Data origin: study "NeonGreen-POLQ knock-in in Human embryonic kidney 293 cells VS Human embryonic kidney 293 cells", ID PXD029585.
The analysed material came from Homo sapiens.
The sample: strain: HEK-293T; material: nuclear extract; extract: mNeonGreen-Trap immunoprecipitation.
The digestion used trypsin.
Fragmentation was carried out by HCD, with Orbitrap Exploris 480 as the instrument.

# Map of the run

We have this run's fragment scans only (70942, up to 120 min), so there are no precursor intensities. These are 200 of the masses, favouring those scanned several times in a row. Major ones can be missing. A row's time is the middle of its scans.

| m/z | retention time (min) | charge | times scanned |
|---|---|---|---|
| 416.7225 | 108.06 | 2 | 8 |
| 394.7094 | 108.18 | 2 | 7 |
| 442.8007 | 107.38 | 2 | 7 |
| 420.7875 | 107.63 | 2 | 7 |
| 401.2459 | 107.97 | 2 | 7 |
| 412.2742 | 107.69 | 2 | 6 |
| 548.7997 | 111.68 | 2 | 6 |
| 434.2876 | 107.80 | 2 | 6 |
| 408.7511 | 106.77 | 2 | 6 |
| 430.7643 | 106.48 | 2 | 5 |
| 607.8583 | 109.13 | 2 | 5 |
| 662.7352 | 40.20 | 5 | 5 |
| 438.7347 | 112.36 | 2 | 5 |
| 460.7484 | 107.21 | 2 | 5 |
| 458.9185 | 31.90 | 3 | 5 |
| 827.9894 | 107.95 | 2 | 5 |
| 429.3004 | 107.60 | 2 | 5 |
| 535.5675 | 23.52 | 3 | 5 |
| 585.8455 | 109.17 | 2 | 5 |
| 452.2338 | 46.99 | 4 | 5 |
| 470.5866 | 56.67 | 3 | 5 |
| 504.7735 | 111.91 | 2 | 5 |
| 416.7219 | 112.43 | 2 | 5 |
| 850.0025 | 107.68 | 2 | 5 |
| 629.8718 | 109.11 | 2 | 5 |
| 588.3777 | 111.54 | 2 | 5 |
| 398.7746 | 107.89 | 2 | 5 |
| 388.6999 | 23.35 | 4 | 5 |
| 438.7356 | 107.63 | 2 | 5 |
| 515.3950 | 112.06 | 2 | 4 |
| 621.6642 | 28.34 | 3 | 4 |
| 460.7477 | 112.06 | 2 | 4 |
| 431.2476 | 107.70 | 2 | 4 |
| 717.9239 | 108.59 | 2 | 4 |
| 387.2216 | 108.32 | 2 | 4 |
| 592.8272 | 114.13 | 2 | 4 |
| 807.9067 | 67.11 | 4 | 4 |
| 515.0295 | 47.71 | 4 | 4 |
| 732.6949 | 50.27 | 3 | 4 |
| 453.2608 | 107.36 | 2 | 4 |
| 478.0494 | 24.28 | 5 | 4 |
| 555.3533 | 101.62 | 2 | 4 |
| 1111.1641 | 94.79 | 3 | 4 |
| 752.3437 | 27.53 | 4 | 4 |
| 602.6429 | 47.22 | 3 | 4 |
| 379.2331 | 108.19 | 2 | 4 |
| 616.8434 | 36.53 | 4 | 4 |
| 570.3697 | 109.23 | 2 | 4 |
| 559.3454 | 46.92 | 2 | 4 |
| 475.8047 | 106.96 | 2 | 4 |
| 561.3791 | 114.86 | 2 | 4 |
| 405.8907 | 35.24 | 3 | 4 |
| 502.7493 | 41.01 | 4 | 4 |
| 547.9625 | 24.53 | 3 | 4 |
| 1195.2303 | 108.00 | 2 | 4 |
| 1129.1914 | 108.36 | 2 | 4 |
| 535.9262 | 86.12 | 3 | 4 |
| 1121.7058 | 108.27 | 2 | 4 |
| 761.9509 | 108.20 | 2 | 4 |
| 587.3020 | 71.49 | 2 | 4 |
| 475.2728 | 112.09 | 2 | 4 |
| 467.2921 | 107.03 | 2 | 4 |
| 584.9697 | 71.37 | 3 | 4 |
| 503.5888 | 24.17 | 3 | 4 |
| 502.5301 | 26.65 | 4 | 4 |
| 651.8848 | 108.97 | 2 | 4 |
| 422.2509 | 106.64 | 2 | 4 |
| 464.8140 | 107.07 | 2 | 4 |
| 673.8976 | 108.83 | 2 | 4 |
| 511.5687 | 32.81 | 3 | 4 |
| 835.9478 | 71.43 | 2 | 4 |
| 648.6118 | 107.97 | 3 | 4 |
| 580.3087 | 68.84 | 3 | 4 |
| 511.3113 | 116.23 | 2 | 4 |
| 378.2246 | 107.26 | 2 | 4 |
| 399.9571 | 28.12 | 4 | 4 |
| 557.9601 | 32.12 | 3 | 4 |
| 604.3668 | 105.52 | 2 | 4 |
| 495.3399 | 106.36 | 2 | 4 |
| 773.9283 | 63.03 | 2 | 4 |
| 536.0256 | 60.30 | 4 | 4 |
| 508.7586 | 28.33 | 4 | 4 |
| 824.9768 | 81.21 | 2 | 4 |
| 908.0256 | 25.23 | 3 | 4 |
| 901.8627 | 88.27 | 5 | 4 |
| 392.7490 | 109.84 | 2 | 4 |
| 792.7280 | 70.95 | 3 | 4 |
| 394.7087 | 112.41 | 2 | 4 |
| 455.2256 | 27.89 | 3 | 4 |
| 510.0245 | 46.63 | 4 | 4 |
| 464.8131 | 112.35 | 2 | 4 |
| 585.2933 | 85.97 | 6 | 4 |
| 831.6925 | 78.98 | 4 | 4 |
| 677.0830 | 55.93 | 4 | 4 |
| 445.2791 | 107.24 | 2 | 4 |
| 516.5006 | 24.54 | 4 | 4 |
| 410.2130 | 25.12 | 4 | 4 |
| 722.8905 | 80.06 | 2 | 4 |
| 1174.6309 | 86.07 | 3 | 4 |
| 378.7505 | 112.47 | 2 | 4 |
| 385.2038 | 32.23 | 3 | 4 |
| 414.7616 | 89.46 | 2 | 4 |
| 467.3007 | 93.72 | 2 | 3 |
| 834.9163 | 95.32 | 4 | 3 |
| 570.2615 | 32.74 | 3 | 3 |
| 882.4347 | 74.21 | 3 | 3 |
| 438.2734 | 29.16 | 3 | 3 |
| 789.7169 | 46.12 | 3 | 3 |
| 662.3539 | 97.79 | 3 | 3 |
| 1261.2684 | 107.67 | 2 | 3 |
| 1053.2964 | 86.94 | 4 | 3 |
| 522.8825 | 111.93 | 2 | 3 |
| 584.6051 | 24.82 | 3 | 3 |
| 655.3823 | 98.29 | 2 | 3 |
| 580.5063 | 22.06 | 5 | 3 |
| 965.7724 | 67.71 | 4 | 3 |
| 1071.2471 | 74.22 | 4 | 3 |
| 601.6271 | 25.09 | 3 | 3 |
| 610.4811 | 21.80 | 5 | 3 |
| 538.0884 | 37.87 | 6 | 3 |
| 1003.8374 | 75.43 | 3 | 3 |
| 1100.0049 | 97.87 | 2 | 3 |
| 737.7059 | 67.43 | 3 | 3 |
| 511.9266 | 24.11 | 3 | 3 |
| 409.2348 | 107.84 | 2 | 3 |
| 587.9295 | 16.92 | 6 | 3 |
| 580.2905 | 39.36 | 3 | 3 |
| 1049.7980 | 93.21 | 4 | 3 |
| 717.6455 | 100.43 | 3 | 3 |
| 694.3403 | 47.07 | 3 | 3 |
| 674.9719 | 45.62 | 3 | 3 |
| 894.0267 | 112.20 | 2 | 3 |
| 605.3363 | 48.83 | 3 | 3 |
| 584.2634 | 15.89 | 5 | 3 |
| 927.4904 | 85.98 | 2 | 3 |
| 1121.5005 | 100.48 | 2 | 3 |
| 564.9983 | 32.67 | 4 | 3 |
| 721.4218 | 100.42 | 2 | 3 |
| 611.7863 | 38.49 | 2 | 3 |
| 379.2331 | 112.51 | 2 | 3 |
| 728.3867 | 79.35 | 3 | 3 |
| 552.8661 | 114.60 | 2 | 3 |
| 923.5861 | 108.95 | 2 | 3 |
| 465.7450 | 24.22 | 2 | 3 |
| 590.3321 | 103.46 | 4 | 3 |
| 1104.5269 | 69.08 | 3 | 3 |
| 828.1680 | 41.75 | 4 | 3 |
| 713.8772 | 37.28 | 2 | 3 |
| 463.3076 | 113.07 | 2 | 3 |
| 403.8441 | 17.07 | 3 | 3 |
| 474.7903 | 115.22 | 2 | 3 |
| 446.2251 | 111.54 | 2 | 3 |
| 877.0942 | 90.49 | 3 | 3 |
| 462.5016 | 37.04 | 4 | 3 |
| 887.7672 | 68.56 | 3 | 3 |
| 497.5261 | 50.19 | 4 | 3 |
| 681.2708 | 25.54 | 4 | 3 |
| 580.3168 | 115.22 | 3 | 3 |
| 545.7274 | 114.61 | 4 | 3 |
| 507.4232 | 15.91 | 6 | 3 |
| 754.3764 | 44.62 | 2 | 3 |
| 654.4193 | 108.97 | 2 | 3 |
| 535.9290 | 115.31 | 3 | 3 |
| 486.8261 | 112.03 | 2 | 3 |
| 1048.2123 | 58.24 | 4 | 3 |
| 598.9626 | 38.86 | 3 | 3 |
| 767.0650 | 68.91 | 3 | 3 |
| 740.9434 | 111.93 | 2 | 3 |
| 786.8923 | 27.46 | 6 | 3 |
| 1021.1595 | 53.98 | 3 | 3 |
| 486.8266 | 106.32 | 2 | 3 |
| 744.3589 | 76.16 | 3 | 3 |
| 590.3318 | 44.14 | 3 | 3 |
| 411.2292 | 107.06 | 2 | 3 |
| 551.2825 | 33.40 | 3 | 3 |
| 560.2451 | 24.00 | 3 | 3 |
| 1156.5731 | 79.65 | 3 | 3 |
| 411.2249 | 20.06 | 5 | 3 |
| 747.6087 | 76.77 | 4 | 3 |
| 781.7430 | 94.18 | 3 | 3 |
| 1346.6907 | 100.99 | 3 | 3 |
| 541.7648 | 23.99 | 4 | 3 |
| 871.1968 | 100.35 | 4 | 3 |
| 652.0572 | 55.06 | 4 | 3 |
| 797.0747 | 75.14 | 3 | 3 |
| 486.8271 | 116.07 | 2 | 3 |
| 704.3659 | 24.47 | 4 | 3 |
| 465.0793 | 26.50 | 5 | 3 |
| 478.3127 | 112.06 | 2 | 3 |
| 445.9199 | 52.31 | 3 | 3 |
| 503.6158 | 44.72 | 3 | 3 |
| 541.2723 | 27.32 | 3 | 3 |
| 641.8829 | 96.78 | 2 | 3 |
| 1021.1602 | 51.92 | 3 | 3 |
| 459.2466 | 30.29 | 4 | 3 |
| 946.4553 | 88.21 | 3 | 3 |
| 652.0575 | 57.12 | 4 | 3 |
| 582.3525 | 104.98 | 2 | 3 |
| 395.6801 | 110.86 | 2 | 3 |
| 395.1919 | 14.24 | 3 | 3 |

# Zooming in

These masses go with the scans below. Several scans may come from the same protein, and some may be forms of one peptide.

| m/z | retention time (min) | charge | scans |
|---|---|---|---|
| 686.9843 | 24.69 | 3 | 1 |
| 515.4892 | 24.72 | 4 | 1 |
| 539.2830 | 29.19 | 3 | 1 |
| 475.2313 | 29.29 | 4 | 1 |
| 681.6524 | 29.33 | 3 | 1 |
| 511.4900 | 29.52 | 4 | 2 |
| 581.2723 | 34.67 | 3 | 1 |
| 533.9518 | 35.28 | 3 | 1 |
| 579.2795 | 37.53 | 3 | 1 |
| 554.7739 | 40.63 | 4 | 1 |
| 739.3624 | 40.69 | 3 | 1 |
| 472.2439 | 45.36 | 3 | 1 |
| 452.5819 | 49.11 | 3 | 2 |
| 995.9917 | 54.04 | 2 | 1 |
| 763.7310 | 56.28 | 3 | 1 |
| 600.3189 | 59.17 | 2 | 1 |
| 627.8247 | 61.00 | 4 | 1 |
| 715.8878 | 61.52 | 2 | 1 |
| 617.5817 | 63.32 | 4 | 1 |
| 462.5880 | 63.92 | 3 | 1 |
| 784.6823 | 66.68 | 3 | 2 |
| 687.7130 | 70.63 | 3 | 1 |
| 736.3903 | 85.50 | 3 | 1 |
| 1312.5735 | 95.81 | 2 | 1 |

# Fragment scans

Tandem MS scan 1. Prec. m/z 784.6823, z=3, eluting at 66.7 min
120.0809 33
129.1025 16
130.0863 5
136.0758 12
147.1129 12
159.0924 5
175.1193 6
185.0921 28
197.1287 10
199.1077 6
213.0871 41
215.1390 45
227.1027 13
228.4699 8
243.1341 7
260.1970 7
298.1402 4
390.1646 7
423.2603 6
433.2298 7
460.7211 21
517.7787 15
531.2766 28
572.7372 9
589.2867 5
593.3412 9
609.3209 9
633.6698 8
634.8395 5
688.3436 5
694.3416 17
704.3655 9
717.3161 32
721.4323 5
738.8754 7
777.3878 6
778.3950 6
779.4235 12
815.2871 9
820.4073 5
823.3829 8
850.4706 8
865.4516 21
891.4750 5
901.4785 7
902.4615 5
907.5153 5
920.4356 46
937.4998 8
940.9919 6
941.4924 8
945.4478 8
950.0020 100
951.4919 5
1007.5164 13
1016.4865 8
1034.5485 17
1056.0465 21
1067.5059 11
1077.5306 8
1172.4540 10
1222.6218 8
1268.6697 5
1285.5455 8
Possible sequences:
1. S[+79.9663]SSERSTPPYLFPEYPEASK | long shot, 25%
2. SSSERST[+79.9663]PPYLFPEYPEASK | long shot, 25%
3. SS[+79.9663]SERSTPPYLFPEYPEASK | long shot, 15%
4. SSSERS[+79.9663]TPPYLFPEYPEASK | long shot, 10%
Positional isomers that this scan does not fully resolve.
Protein: MORC family CW-type zinc finger protein 4 (MORC4, Q8TE76), if the peptide is right
Peak labels, taking the likeliest candidate:
120.08: imm F
129.10: y1-H2O
130.09: y1-NH3
136.08: imm Y
147.11: y1
298.14: PEA internal
390.16: PEY internal
460.72: y8 2+
531.28: y5
694.34: y6
717.32: b7-H3PO4
815.29: b7
823.38: y7
920.44: y8
1067.51: y9
1172.45: b10
1285.55: b11

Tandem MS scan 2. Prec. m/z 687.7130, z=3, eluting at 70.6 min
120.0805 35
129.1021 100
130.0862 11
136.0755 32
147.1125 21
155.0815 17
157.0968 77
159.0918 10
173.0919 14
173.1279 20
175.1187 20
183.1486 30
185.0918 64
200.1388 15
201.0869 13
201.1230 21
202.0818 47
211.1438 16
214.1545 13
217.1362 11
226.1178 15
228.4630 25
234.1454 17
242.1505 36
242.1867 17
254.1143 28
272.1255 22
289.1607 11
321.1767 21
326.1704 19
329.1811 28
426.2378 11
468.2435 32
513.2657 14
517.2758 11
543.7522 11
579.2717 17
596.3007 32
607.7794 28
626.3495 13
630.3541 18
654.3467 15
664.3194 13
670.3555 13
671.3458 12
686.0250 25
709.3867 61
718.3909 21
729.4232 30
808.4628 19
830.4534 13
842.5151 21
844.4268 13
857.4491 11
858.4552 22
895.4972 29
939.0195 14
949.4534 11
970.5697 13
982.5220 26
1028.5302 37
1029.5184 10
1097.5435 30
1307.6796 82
Possible sequences:
1. SPSLQLKPLDSSVLQFSSK | near certain, 99%
Protein: MORC family CW-type zinc finger protein 4 (MORC4, Q8TE76)
Peak labels:
120.08: imm F
129.10: y1-H2O
130.09: y1-NH3
147.11: y1
157.10: a2
173.13: SL-CO internal
183.15: PL-CO internal
185.09: b2
201.12: SL internal
211.14: PL internal
214.15: LQ-CO internal
234.15: y2
242.15: LQ internal
242.19: LK internal
254.11: b3-H2O
272.13: b3
321.18: y3
326.17: PLD internal
329.18: SLQ internal
468.24: y4
513.27: b5
579.27: y5-NH3
596.30: y5
626.35: b6
654.35: y12 2+
709.39: y6
718.39: y13 2+
808.46: y7
830.45: y15-NH3 2+
939.02: y17 2+
982.52: y9
1097.54: y10
1307.68: y12

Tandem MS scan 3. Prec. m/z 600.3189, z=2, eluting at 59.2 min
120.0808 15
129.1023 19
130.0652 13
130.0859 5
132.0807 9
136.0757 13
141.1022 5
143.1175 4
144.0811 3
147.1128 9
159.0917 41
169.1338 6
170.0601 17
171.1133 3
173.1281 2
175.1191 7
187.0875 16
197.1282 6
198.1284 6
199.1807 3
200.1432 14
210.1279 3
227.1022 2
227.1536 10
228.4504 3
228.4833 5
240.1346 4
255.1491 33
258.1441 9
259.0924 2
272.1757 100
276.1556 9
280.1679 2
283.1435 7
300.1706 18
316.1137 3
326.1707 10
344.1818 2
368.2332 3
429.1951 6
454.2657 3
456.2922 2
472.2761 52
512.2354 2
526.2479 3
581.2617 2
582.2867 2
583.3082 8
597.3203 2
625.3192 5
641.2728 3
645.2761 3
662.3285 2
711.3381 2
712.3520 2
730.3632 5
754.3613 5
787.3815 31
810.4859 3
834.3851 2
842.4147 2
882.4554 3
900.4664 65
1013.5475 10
Possible sequences:
1. WILGEEPVEK | near certain, 99%
Protein: MORC family CW-type zinc finger protein 4 (MORC4, Q8TE76)
Peak labels:
129.10: y1-H2O
130.09: y1-NH3
143.12: LG-CO internal
147.11: y1
159.09: imm W
169.13: PV-CO internal
171.11: LG internal
197.13: PV internal
227.10: EP internal
258.14: y2-H2O
259.09: EE internal
272.18: a2
276.16: y2
300.17: b2
316.11: GEE internal
326.17: EPV internal
429.20: LGEE internal
454.27: y4-H2O
472.28: y4
583.31: y5-H2O
712.35: y6-H2O
730.36: y6
787.38: y7
882.46: y8-H2O
900.47: y8
1013.55: y9

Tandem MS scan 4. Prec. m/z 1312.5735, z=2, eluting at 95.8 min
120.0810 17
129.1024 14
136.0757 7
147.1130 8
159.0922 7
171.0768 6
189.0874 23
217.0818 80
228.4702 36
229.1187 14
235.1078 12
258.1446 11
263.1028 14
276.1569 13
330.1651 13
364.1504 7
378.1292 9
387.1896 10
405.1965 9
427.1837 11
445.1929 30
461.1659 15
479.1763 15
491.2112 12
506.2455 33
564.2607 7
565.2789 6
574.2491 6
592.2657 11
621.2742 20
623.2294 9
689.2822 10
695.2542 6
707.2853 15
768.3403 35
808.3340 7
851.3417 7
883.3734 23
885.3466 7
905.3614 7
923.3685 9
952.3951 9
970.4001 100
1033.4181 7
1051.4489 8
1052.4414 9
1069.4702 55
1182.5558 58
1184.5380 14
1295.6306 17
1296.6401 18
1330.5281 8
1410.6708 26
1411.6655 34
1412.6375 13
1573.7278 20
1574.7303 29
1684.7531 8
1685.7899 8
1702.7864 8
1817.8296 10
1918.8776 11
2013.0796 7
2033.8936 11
Possible sequences:
1. SELDFDTDQYDILVSDFDTEEK | near certain, 99%
Protein: MORC family CW-type zinc finger protein 4 (MORC4, Q8TE76)
Peak labels:
120.08: imm F
129.10: y1-H2O
136.08: imm Y
147.11: y1
189.09: a2
217.08: b2
229.12: LD internal
235.11: DF-CO internal
258.14: y2-H2O
263.10: DF internal
276.16: y2
330.17: b3
364.15: FDT internal
378.13: DFD internal
387.19: y3-H2O
405.20: y3
427.18: b4-H2O
445.19: b4
479.18: DFDT internal
491.21: LDFD internal
506.25: y4
574.25: b5-H2O
592.27: b5
621.27: y5
689.28: b6-H2O
707.29: b6
768.34: y6
808.33: b7
883.37: y7
905.36: b8-H2O
923.37: b8
952.40: y8-H2O
970.40: y8
1033.42: b9-H2O
1051.45: y9-H2O
1052.44: y9-NH3
1069.47: y9
1182.56: y10
1295.63: y11
1296.64: y11 13C
1410.67: y12
1411.67: y12 13C
1573.73: y13
1574.73: y13 13C
1684.75: y14-NH3

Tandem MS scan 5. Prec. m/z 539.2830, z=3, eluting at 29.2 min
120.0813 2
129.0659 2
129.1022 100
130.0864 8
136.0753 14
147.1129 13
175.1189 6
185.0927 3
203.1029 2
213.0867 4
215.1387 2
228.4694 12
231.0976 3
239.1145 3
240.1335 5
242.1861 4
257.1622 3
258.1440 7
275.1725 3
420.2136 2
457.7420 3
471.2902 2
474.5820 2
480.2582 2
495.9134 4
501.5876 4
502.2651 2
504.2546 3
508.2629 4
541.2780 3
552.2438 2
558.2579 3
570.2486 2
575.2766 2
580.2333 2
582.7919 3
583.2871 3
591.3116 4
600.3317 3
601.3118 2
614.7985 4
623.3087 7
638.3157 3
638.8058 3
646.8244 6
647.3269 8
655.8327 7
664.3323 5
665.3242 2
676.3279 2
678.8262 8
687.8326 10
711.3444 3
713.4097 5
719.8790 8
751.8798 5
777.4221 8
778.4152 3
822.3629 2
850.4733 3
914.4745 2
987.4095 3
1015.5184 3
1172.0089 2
Possible sequences:
1. LKETETHLEM[+15.9949]LQK | near certain, 99%
Protein: MORC family CW-type zinc finger protein 4 (MORC4, Q8TE76)
Peak labels:
129.10: y1-H2O
130.09: y1-NH3
147.11: y1
242.19: b2
257.16: y2-H2O
258.14: y2-NH3
275.17: y2
420.21: b7 2+
457.74: y7 2+
471.29: y4-CH4SO
501.59: y12 3+
508.26: y8 2+
541.28: b9 2+
591.31: y10-CH4SO 2+
600.33: y5-CH4SO
601.31: b5
614.80: b10 2+
623.31: y10 2+
655.83: y11-CH4SO 2+
664.33: y5
678.83: y11-H2O 2+
687.83: y11 2+
719.88: y12-CH4SO 2+
751.88: y12 2+
777.42: y6
850.47: y7-CH4SO
914.47: y7
1015.52: y8

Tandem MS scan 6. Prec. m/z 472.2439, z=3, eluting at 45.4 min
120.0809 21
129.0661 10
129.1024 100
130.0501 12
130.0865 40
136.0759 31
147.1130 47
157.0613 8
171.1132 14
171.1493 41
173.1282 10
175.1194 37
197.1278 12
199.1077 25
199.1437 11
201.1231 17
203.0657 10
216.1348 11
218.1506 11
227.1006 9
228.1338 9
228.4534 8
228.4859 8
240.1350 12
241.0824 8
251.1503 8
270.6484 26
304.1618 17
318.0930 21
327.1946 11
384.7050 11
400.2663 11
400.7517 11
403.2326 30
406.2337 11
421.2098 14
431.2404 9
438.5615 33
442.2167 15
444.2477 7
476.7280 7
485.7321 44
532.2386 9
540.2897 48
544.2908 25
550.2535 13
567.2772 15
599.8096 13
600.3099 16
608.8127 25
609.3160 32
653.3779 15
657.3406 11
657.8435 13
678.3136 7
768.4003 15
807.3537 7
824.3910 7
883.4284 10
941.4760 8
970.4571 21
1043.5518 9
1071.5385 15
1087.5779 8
Possible sequences:
1. TPEGDDLERALAK | near certain, 99%
Protein: MORC family CW-type zinc finger protein 4 (MORC4, Q8TE76)
Peak labels:
129.10: y1-H2O
130.09: y1-NH3
147.11: y1
171.11: a2
199.11: b2
201.12: y2-NH3
218.15: y2
400.75: y7 2+
438.56: y12 3+
544.29: y10 2+
599.81: y11-H2O 2+
600.31: y11-H2O 2+ 13C
608.81: y11 2+
609.32: y11 2+ 13C
657.34: y12 2+
657.84: y12 2+ 13C
1087.58: y10
Probable second peptide in the scan: KEYEQELSDDLHVER, 4+, precursor 473.23. Ions: y1 175.12, y2 304.16, y3 403.23, b3 421.21, y4 540.29, b4 550.25, y5 653.38, b5 678.31, y6 768.40, b6 807.35, y7 883.43, y8 970.46

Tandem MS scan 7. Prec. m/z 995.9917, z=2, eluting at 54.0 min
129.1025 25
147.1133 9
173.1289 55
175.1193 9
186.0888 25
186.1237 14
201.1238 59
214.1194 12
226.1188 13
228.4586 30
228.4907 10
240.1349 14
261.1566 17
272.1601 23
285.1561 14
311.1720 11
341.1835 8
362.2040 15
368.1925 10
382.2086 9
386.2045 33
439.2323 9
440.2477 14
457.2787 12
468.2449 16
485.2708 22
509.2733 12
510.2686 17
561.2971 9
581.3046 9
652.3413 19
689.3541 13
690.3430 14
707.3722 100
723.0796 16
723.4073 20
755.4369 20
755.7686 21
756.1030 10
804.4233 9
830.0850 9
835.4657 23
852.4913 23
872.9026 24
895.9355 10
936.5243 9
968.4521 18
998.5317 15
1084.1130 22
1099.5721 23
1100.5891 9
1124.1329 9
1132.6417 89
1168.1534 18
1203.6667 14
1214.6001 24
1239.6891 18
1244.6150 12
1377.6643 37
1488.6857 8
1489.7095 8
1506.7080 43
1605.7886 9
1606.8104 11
Possible sequences:
1. SLANVEYDTYKPTFTNK | near certain, 99%
Protein: MORC family CW-type zinc finger protein 4 (MORC4, Q8TE76)
Peak labels:
129.10: y1-H2O
147.11: y1
173.13: a2
186.09: AN internal
186.12: NV-CO internal
201.12: b2
214.12: NV internal
261.16: y2
272.16: b3
285.16: ANV internal
362.20: y3
368.19: b4-H2O
386.20: b4
457.28: a5
468.24: b5-NH3
485.27: b5
509.27: y4
689.35: y6-H2O
690.34: y6-NH3
707.37: y6
835.47: y7
895.94: y15 2+
998.53: y8
1099.57: y9
1214.60: y10
1377.66: y11
1488.69: y12-H2O
1506.71: y12
1605.79: y13

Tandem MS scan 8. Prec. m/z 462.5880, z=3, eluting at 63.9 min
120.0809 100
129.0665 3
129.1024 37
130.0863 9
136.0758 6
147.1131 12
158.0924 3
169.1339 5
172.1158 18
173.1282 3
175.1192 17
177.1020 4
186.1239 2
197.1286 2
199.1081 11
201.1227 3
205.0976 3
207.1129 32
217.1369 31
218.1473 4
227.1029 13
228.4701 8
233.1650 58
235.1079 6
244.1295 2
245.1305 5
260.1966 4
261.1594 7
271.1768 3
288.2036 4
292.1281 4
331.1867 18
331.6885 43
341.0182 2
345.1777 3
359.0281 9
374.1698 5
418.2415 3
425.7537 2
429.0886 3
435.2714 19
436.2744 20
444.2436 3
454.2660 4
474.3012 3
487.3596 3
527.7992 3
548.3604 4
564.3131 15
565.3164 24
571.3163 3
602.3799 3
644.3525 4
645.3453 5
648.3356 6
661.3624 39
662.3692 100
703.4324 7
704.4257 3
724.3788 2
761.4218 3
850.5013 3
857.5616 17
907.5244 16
Possible sequences:
1. MLSFGFTDKVIK | near certain, 99%
Protein: MORC family CW-type zinc finger protein 4 (MORC4, Q8TE76)
Peak labels:
120.08: imm F
129.10: y1-H2O
130.09: y1-NH3
147.11: y1
217.14: a2
245.13: b2
260.20: y2
292.13: SFG internal
345.18: TDK internal
425.75: y7 2+
444.24: TDKV internal
454.27: y8 2+
487.36: y4
527.80: y9 2+
571.32: y10 2+
602.38: y5
703.43: y6
850.50: y7
907.52: y8

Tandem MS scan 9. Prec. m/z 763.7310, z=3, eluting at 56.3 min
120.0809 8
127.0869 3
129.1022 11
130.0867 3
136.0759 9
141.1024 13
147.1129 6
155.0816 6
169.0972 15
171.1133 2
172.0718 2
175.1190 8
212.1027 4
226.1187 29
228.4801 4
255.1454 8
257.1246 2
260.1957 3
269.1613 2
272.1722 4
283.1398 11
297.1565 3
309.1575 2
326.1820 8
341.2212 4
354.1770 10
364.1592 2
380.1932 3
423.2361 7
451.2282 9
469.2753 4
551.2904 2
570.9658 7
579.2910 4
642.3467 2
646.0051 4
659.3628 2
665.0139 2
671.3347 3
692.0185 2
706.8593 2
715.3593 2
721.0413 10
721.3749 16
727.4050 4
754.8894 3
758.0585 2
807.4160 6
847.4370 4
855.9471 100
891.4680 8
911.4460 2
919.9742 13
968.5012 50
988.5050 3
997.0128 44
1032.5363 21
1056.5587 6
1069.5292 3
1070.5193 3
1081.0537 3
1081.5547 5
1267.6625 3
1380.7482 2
Possible sequences:
1. GAPAGPGAPGCGLARPGGGPQAFGIR | near certain, 99%
Protein: MORC family CW-type zinc finger protein 4 (MORC4, Q8TE76)
Peak labels:
120.08: imm F
127.09: GP-CO internal
141.10: AP-CO internal
155.08: GP internal
169.10: AP internal
171.11: GL internal
172.07: GGG internal
175.12: y1
212.10: GPG internal
226.12: b3
269.16: a4
283.14: GPQ internal
297.16: b4
326.18: a5
354.18: b5
380.19: PAGPG internal
423.24: y8 2+
451.23: b6
551.29: a8
579.29: b8
642.35: y13 2+
715.36: b10-H2O
721.04: y24 3+
721.37: y24 3+ 13C
727.41: y15 2+
758.06: precursor-NH3 3+
807.42: y17 2+
847.44: y18-NH3 2+
855.95: y18 2+
891.47: y19 2+
919.97: y20 2+
968.50: y21 2+
988.51: y22-NH3 2+
997.01: y22 2+
1032.54: y23 2+
1056.56: y11
1081.05: y24 2+
1081.55: y24 2+ 13C

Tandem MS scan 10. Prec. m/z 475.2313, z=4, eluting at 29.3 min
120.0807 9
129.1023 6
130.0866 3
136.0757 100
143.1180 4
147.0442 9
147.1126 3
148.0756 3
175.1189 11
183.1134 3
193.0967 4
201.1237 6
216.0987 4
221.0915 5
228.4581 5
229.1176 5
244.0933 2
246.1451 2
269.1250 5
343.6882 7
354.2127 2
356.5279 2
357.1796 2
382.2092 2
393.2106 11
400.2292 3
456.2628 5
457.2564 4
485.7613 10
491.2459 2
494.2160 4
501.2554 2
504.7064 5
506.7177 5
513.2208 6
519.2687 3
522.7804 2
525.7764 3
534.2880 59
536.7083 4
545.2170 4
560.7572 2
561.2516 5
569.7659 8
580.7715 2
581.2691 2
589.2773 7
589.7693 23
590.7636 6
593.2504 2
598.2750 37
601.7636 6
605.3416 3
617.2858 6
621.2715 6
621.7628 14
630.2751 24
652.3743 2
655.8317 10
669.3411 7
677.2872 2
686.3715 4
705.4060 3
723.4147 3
Possible sequences:
1. RVEAPVAYPEGENSHDK | very likely, 90%
Protein: MORC family CW-type zinc finger protein 4 (MORC4, Q8TE76)
Peak labels:
120.08: b2-NH3 2+
129.10: y1-H2O
130.09: y1-NH3
136.08: imm Y
147.11: y1
456.26: b4
506.72: y9 2+
581.27: y16 3+
652.37: b6
705.41: b7-H2O
723.41: b7

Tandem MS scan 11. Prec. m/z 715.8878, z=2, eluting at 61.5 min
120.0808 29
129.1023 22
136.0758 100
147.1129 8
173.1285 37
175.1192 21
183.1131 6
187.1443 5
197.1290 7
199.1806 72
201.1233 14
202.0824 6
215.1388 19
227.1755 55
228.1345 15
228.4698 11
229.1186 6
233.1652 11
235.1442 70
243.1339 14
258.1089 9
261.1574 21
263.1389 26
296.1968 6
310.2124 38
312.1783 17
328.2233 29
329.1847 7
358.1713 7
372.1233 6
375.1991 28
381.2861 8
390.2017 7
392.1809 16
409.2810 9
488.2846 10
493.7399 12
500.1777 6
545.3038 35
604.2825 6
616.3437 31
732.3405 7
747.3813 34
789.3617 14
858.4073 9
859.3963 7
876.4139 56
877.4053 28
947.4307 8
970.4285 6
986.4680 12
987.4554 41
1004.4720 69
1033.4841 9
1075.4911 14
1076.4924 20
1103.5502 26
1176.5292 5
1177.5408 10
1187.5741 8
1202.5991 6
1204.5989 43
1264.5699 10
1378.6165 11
Possible sequences:
1. ILTVQEMAGLNNK | near certain, 99%
Protein: MORC family CW-type zinc finger protein 4 (MORC4, Q8TE76)
Peak labels:
129.10: y1-H2O
147.11: y1
173.13: TV-CO internal
183.11: TV-H2O internal
187.14: LT-CO internal
197.13: LT-H2O internal
199.18: a2
201.12: TV internal
215.14: LT internal
227.18: b2
228.13: VQ internal
258.11: QE internal
261.16: y2
310.21: b3-H2O
328.22: b3
329.18: TVQ internal
358.17: y3-NH3
375.20: y3
409.28: b4-H2O
488.28: y4
493.74: y9-H2O 2+
545.30: y5
616.34: y6
747.38: y7
858.41: y8-H2O
859.40: y8-NH3
986.47: y9-H2O
987.46: y9-NH3
1103.55: y10
1187.57: y11-NH3
1204.60: y11
Probable second peptide in the scan: YVELFLNSTAGASGGAYEHR, 3+, precursor 714.68. Ions: y1 175.12, b2 263.14, y2 312.18, b3 392.18, y4 604.28, y6 732.34, y7 789.36, y9 947.43, y11 1075.49

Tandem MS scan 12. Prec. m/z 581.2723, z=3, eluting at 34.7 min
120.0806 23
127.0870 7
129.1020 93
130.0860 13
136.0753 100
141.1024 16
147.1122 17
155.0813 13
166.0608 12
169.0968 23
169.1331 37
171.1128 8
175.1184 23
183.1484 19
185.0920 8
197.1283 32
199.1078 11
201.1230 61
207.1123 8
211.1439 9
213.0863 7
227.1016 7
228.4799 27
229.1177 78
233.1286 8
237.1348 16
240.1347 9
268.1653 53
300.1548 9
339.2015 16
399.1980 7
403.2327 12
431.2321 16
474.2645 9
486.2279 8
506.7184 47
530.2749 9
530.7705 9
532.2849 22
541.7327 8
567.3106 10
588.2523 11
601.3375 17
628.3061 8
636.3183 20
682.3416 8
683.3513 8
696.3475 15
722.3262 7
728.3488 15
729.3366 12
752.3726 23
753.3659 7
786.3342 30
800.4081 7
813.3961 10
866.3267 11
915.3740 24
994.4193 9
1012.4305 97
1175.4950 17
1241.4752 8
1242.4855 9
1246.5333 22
Relative to scan 10, this peptide measures about 156.10 Da lighter. Recurring here: that scan's y1 and y9 2+. Moved by the same mass: scan 10's b4 to 300.15 (b3 here), b7 to 567.31 (b6 here).
Possible sequences:
1. VEAPVAYPEGENSHDK | near certain, 99%
Protein: MORC family CW-type zinc finger protein 4 (MORC4, Q8TE76)
Peak labels:
129.10: y1-H2O
130.09: y1-NH3
136.08: imm Y
141.10: AP-CO internal
147.11: y1
169.10: AP internal
169.13: PV-CO internal
171.11: VA internal
197.13: PV internal
199.11: PE-CO internal
201.12: a2
227.10: PE internal
229.12: b2
268.17: APV internal
300.15: b3
339.20: APVA internal
399.20: y3
486.23: y4
506.72: y9 2+
567.31: b6
588.25: y10 2+
786.33: y7
915.37: y8
994.42: y9-H2O
1012.43: y9
1175.50: y10
1246.53: y11

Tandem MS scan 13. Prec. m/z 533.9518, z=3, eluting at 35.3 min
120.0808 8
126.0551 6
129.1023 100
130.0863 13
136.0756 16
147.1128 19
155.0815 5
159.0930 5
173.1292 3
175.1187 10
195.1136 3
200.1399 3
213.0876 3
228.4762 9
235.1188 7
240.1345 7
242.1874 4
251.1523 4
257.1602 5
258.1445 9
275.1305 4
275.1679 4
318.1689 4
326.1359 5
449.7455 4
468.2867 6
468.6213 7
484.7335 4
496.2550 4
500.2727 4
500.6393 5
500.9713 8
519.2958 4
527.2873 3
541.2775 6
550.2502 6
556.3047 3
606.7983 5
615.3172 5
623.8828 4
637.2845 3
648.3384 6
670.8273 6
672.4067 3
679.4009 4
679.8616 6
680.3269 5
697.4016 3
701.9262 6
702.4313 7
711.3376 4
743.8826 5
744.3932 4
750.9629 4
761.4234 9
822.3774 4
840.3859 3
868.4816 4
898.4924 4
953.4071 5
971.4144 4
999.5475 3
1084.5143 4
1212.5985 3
Compared with scan 5, the neutral mass is about 15.99 Da lighter. Recurring here: scan 5's b2, b9 2+, y1 and y2. Moved by the same mass, divided by the ion's charge: scan 5's b10 2+ to 606.80, y5 to 648.34, y6 to 761.42, y7 to 898.49, y7 2+ to 449.75.
Possible sequences:
1. LKETETHLEMLQK | near certain, 99%
Protein: MORC family CW-type zinc finger protein 4 (MORC4, Q8TE76)
Peak labels:
129.10: y1-H2O
130.09: y1-NH3
147.11: y1
242.19: b2
257.16: y2-H2O
258.14: y2-NH3
275.17: y2
449.75: y7 2+
496.26: y12 3+
500.27: y8 2+
519.30: y4
541.28: b9 2+
606.80: b10 2+
615.32: y10 2+
648.34: y5
670.83: y11-H2O 2+
743.88: y12 2+
744.39: y6-NH3
761.42: y6
898.49: y7
999.55: y8
1212.60: b10

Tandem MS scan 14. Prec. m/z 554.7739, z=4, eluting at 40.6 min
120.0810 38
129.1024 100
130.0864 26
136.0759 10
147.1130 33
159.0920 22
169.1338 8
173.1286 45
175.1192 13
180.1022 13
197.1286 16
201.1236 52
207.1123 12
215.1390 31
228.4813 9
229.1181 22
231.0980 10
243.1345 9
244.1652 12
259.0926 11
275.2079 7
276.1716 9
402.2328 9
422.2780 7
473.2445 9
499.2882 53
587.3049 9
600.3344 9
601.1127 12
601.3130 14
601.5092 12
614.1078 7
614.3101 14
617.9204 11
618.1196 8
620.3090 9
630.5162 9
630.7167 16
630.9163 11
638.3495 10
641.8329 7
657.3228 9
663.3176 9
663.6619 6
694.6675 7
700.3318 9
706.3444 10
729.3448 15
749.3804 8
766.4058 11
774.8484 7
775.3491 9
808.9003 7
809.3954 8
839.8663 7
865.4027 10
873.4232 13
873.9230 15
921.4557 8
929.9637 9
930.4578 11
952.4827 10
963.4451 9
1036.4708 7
Possible sequences:
1. VEELEQERNHWQSEFKK | near certain, 99%
Protein: MORC family CW-type zinc finger protein 4 (MORC4, Q8TE76)
Peak labels:
120.08: imm F
129.10: y1-H2O
130.09: y1-NH3
147.11: y1
159.09: imm W
201.12: a2
229.12: b2
275.21: y2
422.28: y3
620.31: y14 3+
638.35: y5
663.32: y15 3+
706.34: y16 3+
749.38: y6-NH3
766.41: y6
808.90: y12 2+
809.40: y12 2+ 13C
873.42: y13 2+
873.92: y13 2+ 13C
921.46: y14-NH3 2+
929.96: y14 2+
930.46: y14 2+ 13C
952.48: y7
Probable second peptide in the scan: LKGEATVSFDDPPSAK, 3+, precursor 554.62. Ions: y4 402.23, b5 499.29, b6 600.33, y6 614.31, y7 729.34, y9 963.45

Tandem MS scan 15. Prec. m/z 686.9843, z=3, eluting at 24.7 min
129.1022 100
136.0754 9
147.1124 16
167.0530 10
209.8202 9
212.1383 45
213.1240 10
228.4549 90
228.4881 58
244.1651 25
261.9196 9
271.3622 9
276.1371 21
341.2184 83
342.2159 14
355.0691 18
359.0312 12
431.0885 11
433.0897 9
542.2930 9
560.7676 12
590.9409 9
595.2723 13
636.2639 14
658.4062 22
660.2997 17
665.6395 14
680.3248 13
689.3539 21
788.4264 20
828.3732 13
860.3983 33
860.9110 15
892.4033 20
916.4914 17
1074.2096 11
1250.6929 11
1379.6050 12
Possible sequences:
1. KM[+15.9949]PM[+15.9949]ENENHQVFSNPPK | near certain, 99%
Protein: MORC family CW-type zinc finger protein 4 (MORC4, Q8TE76)
Peak labels:
129.10: y1-H2O
147.11: y1
212.14: b2-CH4SO
244.17: y2
276.14: b2
341.22: y3
542.29: y5
595.27: y15 3+
636.26: b10 2+
689.35: y6
788.43: y7
892.40: y15 2+
916.49: y8

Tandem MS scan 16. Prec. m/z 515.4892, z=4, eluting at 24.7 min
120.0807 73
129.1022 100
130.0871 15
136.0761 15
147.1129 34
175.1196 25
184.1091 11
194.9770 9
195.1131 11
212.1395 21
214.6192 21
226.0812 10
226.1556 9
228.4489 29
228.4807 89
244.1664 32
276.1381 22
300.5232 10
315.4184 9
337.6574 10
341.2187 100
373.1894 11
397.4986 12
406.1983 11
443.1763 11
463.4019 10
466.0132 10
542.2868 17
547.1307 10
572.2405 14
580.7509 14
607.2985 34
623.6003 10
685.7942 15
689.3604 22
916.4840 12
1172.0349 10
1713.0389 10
The same neutral mass as scan 15, in a different charge state and at about the same time. Recurring here: scan 15's b2, y1, y2, y3, y5, y6 and y8.
Possible sequences:
1. KM[+15.9949]PM[+15.9949]ENENHQVFSNPPK | near certain, 99%
Protein: MORC family CW-type zinc finger protein 4 (MORC4, Q8TE76)
Peak labels:
120.08: imm F
129.10: y1-H2O
130.09: y1-NH3
147.11: y1
195.11: PP internal
212.14: b2-CH4SO
226.16: y2-H2O
244.17: y2
276.14: b2
341.22: y3
373.19: b3
542.29: y5
685.79: b11 2+
689.36: y6
916.48: y8

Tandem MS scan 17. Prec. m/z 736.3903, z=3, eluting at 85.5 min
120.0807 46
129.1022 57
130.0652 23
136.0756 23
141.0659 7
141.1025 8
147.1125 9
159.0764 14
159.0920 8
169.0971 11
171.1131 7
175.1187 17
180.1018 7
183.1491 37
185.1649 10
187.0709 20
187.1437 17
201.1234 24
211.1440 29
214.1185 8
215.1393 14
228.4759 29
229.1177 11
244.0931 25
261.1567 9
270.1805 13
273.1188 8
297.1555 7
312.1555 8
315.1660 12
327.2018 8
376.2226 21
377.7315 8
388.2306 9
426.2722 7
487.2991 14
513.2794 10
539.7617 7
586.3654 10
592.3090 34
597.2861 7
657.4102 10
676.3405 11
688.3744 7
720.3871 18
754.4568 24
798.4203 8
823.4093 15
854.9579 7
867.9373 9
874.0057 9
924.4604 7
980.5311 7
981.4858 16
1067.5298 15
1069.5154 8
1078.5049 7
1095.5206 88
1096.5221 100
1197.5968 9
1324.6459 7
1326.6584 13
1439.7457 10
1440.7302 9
Possible sequences:
1. GEGVGVIGVIECNFLKPAYNK | near certain, 99%
Protein: MORC family CW-type zinc finger protein 4 (MORC4, Q8TE76)
Peak labels:
120.08: imm F
129.10: y1-H2O
136.08: imm Y
147.11: y1
159.08: a2
187.07: b2
214.12: GVG internal
244.09: b3
261.16: y2
270.18: GVI internal
327.20: GVIG internal
592.31: y5
798.42: y14 2+
854.96: y15 2+
1197.60: y10
1326.66: y11
1439.75: y12
Probable second peptide in the scan: DRLQYFTGNPLF, 2+, precursor 735.87. Ions: y3 376.22, b4 513.28, b5 676.34, b6 823.41, b7 924.46, b8 981.49, b9 1095.52

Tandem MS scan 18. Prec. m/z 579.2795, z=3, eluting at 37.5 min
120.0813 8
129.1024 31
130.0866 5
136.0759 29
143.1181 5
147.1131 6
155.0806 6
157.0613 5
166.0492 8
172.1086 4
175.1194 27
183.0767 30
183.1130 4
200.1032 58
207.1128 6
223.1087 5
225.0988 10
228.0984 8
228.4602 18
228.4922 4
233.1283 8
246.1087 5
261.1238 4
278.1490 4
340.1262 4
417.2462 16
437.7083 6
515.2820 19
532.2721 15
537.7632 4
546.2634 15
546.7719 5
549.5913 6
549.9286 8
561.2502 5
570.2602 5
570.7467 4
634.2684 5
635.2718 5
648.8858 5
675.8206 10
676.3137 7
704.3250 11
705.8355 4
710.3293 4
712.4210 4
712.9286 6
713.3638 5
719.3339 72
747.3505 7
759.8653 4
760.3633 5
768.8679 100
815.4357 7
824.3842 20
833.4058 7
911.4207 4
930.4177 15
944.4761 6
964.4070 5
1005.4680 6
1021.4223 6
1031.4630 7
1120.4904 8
Possible sequences:
1. AQVSYRTPEGDDLER | near certain, 99%
Protein: MORC family CW-type zinc finger protein 4 (MORC4, Q8TE76)
Peak labels:
136.08: imm Y
172.11: a2
175.12: y1
183.08: b2-NH3
200.10: b2
417.25: y3
532.27: y4
675.82: y11 2+
704.33: y6
710.33: y12-H2O 2+
719.33: y12 2+
759.87: y13-H2O 2+
760.36: y13-NH3 2+
768.87: y13 2+
824.38: y14-NH3 2+
930.42: y8
1031.46: y9

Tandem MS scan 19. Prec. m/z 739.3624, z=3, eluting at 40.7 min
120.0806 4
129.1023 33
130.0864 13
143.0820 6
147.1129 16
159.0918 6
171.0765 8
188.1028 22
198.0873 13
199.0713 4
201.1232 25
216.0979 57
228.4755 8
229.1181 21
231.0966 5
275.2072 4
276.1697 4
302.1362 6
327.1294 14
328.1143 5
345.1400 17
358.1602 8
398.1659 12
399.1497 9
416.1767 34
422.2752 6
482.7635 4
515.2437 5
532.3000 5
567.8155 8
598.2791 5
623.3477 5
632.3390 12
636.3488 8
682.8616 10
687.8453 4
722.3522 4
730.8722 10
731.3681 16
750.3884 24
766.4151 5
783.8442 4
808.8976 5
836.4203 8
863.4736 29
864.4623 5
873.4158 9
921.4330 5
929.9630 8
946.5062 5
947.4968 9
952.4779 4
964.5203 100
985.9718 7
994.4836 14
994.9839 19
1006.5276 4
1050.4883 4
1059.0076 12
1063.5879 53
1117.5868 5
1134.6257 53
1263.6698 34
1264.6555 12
The same neutral mass as scan 14, at another charge and at about the same time. The peaks in common include scan 14's b2, y1, y2, y3, y6, y12 2+, y13 2+ and y14 2+.
Possible sequences:
1. VEELEQERNHWQSEFKK | near certain, 99%
Protein: MORC family CW-type zinc finger protein 4 (MORC4, Q8TE76)
Peak labels:
120.08: imm F
129.10: y1-H2O
130.09: y1-NH3
147.11: y1
159.09: imm W
201.12: a2
229.12: b2
275.21: y2
358.16: b3
422.28: y3
766.42: y6
808.90: y12 2+
873.42: y13 2+
929.96: y14 2+
985.97: y15-NH3 2+
994.48: y15 2+
994.98: y15 2+ 13C
1050.49: y16-NH3 2+
1059.01: y16 2+
Probable second peptide in the scan: NTEAVTLNFRGEK, 2+, precursor 739.88. Ions: b2 216.10, b3 345.14, b4 416.18, b5 515.24, y5 636.35, y6 750.39, y7 863.47, y8 964.52, y9 1063.59, y10 1134.63, y11 1263.67

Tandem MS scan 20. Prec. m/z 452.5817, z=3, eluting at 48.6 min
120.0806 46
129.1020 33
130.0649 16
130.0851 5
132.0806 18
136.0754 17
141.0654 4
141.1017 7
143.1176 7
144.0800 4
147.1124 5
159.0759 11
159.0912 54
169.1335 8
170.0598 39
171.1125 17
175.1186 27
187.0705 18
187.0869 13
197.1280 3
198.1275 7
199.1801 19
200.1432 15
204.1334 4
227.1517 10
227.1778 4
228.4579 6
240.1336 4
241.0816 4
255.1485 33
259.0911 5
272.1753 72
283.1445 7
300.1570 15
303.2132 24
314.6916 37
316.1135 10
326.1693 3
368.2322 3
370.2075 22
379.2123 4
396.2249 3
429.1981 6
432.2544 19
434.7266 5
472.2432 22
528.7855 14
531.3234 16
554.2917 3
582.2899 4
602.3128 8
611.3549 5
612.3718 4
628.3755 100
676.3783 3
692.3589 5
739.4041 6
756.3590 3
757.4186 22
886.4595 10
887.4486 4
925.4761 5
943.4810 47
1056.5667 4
Against scan 3, the neutral mass is about 156.10 Da heavier. Shifted by that mass: that scan's y1 to 303.21 (y2 here), y2 to 432.25 (y3 here), y4 to 628.38 (y5 here), y6 to 886.46 (y7 here), y7 to 943.48 (y8 here).
Possible sequences:
1. WILGEEPVEKR | near certain, 99%
Protein: MORC family CW-type zinc finger protein 4 (MORC4, Q8TE76)
Peak labels:
143.12: LG-CO internal
159.08: GE-CO internal
159.09: imm W
169.13: PV-CO internal
171.11: LG internal
175.12: y1
187.07: GE internal
197.13: PV internal
241.08: EE-H2O internal
259.09: EE internal
272.18: a2
300.16: LGE internal
303.21: y2
314.69: y5 2+
316.11: GEE internal
326.17: EPV internal
370.21: y6-H2O 2+
379.21: y6 2+
429.20: LGEE internal
432.25: y3
434.73: y7-H2O 2+
472.24: y8 2+
528.79: y9 2+
531.32: y4
611.35: y5-NH3
628.38: y5
739.40: y6-H2O
757.42: y6
886.46: y7
925.48: y8-H2O
943.48: y8
1056.57: y9

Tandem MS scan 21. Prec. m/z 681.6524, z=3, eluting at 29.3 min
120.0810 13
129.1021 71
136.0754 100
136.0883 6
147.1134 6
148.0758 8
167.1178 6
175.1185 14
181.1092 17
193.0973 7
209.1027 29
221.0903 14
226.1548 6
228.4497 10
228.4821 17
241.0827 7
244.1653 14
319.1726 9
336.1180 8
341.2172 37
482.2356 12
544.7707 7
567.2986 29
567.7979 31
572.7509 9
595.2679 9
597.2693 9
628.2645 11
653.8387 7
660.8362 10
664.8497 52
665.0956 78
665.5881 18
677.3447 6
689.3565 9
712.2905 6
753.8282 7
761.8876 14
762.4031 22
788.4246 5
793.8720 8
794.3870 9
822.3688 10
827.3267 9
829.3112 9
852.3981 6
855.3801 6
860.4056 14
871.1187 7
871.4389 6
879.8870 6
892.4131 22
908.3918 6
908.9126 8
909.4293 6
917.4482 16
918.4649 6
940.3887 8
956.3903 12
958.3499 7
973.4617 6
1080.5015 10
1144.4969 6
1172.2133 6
Compared with scan 16, the neutral mass is about 15.99 Da lighter. Recurring here: that scan's y1, y2, y3 and y6.
Possible sequences:
1. KMPM[+15.9949]ENENHQVFSNPPK | very likely, 85%
Protein: MORC family CW-type zinc finger protein 4 (MORC4, Q8TE76)
Peak labels:
120.08: imm F
129.10: y1-H2O
147.11: y1
226.15: y2-H2O
244.17: y2
341.22: y3
628.26: b10 2+
689.36: y6
788.42: y7
860.41: y15-CH4SO 2+
892.41: y15 2+
Probable second peptide in the scan: FNHDGEEEEEDDDYGSR, 3+, precursor 681.59. Ions: y1 175.12, y3 319.17, y4 482.24, y6 712.29, b7 829.31, b8 958.35

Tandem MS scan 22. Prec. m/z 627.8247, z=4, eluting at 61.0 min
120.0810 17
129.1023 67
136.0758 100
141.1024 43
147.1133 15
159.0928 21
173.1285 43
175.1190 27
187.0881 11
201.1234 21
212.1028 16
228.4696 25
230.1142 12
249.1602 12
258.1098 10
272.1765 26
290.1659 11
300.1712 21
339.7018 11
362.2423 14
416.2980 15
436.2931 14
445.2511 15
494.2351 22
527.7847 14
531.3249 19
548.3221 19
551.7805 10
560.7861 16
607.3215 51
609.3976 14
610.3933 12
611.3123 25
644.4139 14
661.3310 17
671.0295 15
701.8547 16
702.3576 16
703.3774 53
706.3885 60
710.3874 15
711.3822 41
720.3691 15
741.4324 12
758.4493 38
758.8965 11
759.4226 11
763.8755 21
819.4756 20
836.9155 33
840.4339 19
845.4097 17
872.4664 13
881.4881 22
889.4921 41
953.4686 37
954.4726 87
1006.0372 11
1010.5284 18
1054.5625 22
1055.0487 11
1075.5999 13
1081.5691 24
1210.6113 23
Possible sequences:
1. VQHELVIYSTQEAEGLYWSKK | near certain, 99%
Protein: MORC family CW-type zinc finger protein 4 (MORC4, Q8TE76)
Peak labels:
129.10: y1-H2O
136.08: imm Y
147.11: y1
159.09: imm W
258.11: AEG internal
362.24: y3
494.24: b4
548.32: y4
607.32: b5
661.33: y11-NH3 2+
706.39: b6
711.38: y5
720.37: y12 2+
763.88: y13 2+
819.48: b7
845.41: y14 2+
881.49: y7
1010.53: y8
1081.57: y9
1210.61: y10
Probable second peptide in the scan: ACALSIEESCRPGDKVPPIKPNAGEESVMNLDKLR, 6+, precursor 628.65. Ions: y1 175.12, y3 416.30, y4 531.32, y5 644.41, y6 758.45, y7 889.49, y9 1075.60

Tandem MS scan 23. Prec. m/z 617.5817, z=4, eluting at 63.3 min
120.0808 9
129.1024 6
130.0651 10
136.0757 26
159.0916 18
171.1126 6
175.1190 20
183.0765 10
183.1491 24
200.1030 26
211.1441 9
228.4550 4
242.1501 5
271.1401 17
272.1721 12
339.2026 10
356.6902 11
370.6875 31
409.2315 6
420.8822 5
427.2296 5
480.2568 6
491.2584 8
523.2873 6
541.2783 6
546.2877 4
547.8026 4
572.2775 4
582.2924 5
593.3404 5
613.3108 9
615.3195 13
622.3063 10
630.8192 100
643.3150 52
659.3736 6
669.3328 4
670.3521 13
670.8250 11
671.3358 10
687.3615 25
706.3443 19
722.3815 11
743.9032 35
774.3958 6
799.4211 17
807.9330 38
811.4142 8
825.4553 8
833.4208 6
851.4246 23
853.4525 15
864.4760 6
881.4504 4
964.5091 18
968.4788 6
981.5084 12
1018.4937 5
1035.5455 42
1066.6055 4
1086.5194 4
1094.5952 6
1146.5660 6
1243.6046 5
Possible sequences:
1. GVRDSGAPIQLIPFNREELAER | very likely, 90%
Protein: MORC family CW-type zinc finger protein 4 (MORC4, Q8TE76)
Peak labels:
120.08: imm F
129.10: a2
175.12: y1
183.15: PI-CO internal
211.14: PI internal
242.15: IQ internal
339.20: PIQ internal
370.69: b8 2+
420.88: y10 3+
427.23: b9 2+
491.26: b10 2+
547.80: b11 2+
572.28: b6
582.29: y9 2+
615.32: a7
622.31: y10-NH3 2+
630.82: y10 2+
643.32: b7
687.36: y11 2+
743.90: y12 2+
799.42: y13-NH3 2+
807.93: y13 2+
825.46: a9
853.45: b9
864.48: y14 2+
981.51: b10
1066.61: a11
1094.60: b11
1243.60: y10-NH3

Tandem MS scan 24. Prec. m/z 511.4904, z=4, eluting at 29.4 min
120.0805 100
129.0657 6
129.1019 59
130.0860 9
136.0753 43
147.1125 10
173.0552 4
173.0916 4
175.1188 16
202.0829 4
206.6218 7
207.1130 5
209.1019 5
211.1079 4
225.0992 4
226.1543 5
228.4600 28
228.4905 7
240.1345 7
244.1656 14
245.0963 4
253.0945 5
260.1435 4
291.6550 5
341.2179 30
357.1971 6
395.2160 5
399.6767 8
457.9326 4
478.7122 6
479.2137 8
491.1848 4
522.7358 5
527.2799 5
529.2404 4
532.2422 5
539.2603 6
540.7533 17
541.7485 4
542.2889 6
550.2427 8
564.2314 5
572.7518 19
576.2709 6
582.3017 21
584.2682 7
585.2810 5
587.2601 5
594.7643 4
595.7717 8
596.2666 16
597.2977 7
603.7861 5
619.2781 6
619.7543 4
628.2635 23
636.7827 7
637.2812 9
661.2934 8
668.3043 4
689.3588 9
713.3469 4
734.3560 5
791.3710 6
Same neutral mass as scan 21, in a different charge state and at about the same time. Recurring here: that scan's b10 2+, y1, y2, y3 and y6.
Possible sequences:
1. KMPM[+15.9949]ENENHQVFSNPPK | very likely, 95%
Protein: MORC family CW-type zinc finger protein 4 (MORC4, Q8TE76)
Peak labels:
120.08: imm F
129.10: y1-H2O
130.09: y1-NH3
147.11: y1
226.15: y2-H2O
244.17: y2
260.14: b2
341.22: y3
357.20: b3
527.28: y9 2+
542.29: y5
564.23: b9 2+
619.75: b10-NH3 2+
628.26: b10 2+
689.36: y6

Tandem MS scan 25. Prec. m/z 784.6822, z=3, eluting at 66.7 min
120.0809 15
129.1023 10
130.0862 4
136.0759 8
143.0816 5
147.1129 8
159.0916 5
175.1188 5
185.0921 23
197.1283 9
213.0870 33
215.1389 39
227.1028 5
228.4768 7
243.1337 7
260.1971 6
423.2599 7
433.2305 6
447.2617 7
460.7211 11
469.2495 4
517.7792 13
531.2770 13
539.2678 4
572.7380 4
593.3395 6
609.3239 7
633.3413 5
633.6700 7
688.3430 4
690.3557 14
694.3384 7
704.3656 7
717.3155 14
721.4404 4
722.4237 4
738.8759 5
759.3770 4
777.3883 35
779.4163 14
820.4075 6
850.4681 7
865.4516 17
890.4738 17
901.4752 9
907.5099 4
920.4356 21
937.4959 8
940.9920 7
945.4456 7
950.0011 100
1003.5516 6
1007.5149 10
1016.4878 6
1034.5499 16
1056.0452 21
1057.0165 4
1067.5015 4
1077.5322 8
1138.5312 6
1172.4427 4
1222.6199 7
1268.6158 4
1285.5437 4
Possible sequences:
1. S[+79.9663]SSERSTPPYLFPEYPEASK | long shot, 30%
2. SSSERST[+79.9663]PPYLFPEYPEASK | long shot, 30%
3. SSSERS[+79.9663]TPPYLFPEYPEASK | long shot, 10%
4. SS[+79.9663]SERSTPPYLFPEYPEASK | long shot, 5%
Positional isomers that this scan does not fully resolve.
Protein: MORC family CW-type zinc finger protein 4 (MORC4, Q8TE76), if the peptide is right
Peak labels, taking the likeliest candidate:
120.08: imm F
129.10: y1-H2O
130.09: y1-NH3
136.08: imm Y
147.11: y1
460.72: y8 2+
531.28: y5
694.34: y6
717.32: b7-H3PO4
920.44: y8
1067.50: y9
1285.54: b11

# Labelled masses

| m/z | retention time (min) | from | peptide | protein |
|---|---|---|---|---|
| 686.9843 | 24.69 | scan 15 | KM[+15.9949]PM[+15.9949]ENENHQVFSNPPK | MORC4 |
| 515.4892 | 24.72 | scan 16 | KM[+15.9949]PM[+15.9949]ENENHQVFSNPPK | MORC4 |
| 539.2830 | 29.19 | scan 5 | LKETETHLEM[+15.9949]LQK | MORC4 |
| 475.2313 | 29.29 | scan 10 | RVEAPVAYPEGENSHDK | MORC4 |
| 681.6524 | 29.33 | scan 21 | KMPM[+15.9949]ENENHQVFSNPPK | MORC4 |
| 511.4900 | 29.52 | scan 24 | KMPM[+15.9949]ENENHQVFSNPPK | MORC4 |
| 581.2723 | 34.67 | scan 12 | VEAPVAYPEGENSHDK | MORC4 |
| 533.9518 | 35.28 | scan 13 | LKETETHLEMLQK | MORC4 |
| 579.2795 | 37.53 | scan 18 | AQVSYRTPEGDDLER | MORC4 |
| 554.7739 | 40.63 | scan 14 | VEELEQERNHWQSEFKK | MORC4 |
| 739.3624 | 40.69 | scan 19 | VEELEQERNHWQSEFKK | MORC4 |
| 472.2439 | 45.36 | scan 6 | TPEGDDLERALAK | MORC4 |
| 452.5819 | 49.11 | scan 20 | WILGEEPVEKR | MORC4 |
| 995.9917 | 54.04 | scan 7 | SLANVEYDTYKPTFTNK | MORC4 |
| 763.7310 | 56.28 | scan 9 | GAPAGPGAPGCGLARPGGGPQAFGIR | MORC4 |
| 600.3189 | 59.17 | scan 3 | WILGEEPVEK | MORC4 |
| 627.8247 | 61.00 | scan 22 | VQHELVIYSTQEAEGLYWSKK | MORC4 |
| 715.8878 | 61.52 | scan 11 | ILTVQEMAGLNNK | MORC4 |
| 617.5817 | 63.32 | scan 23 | GVRDSGAPIQLIPFNREELAER | MORC4 |
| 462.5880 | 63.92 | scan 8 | MLSFGFTDKVIK | MORC4 |
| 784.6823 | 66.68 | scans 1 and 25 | S[+79.9663]SSERSTPPYLFPEYPEASK (only a guess) | MORC4, if the peptide is right |
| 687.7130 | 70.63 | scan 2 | SPSLQLKPLDSSVLQFSSK | MORC4 |
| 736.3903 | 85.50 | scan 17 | GEGVGVIGVIECNFLKPAYNK | MORC4 |
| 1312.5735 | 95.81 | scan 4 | SELDFDTDQYDILVSDFDTEEK | MORC4 |

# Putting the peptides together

- Scans 2, 3, 4, 5, 6, 7, 8, 9, 10, 11, 12, 13, 14, 15, 16, 17, 18, 19, 20, 21, 22, 23 and 24: 18 peptides of MORC family CW-type zinc finger protein 4 (MORC4, Q8TE76). These scans cover residues 6-31, 101-112, 231-252, 298-314, 356-376, 494-523, 545-563, 566-576, 598-614, 700-721, 793-830 and 860-891 of its 937 residues. Scans 1 and 25 may belong here too.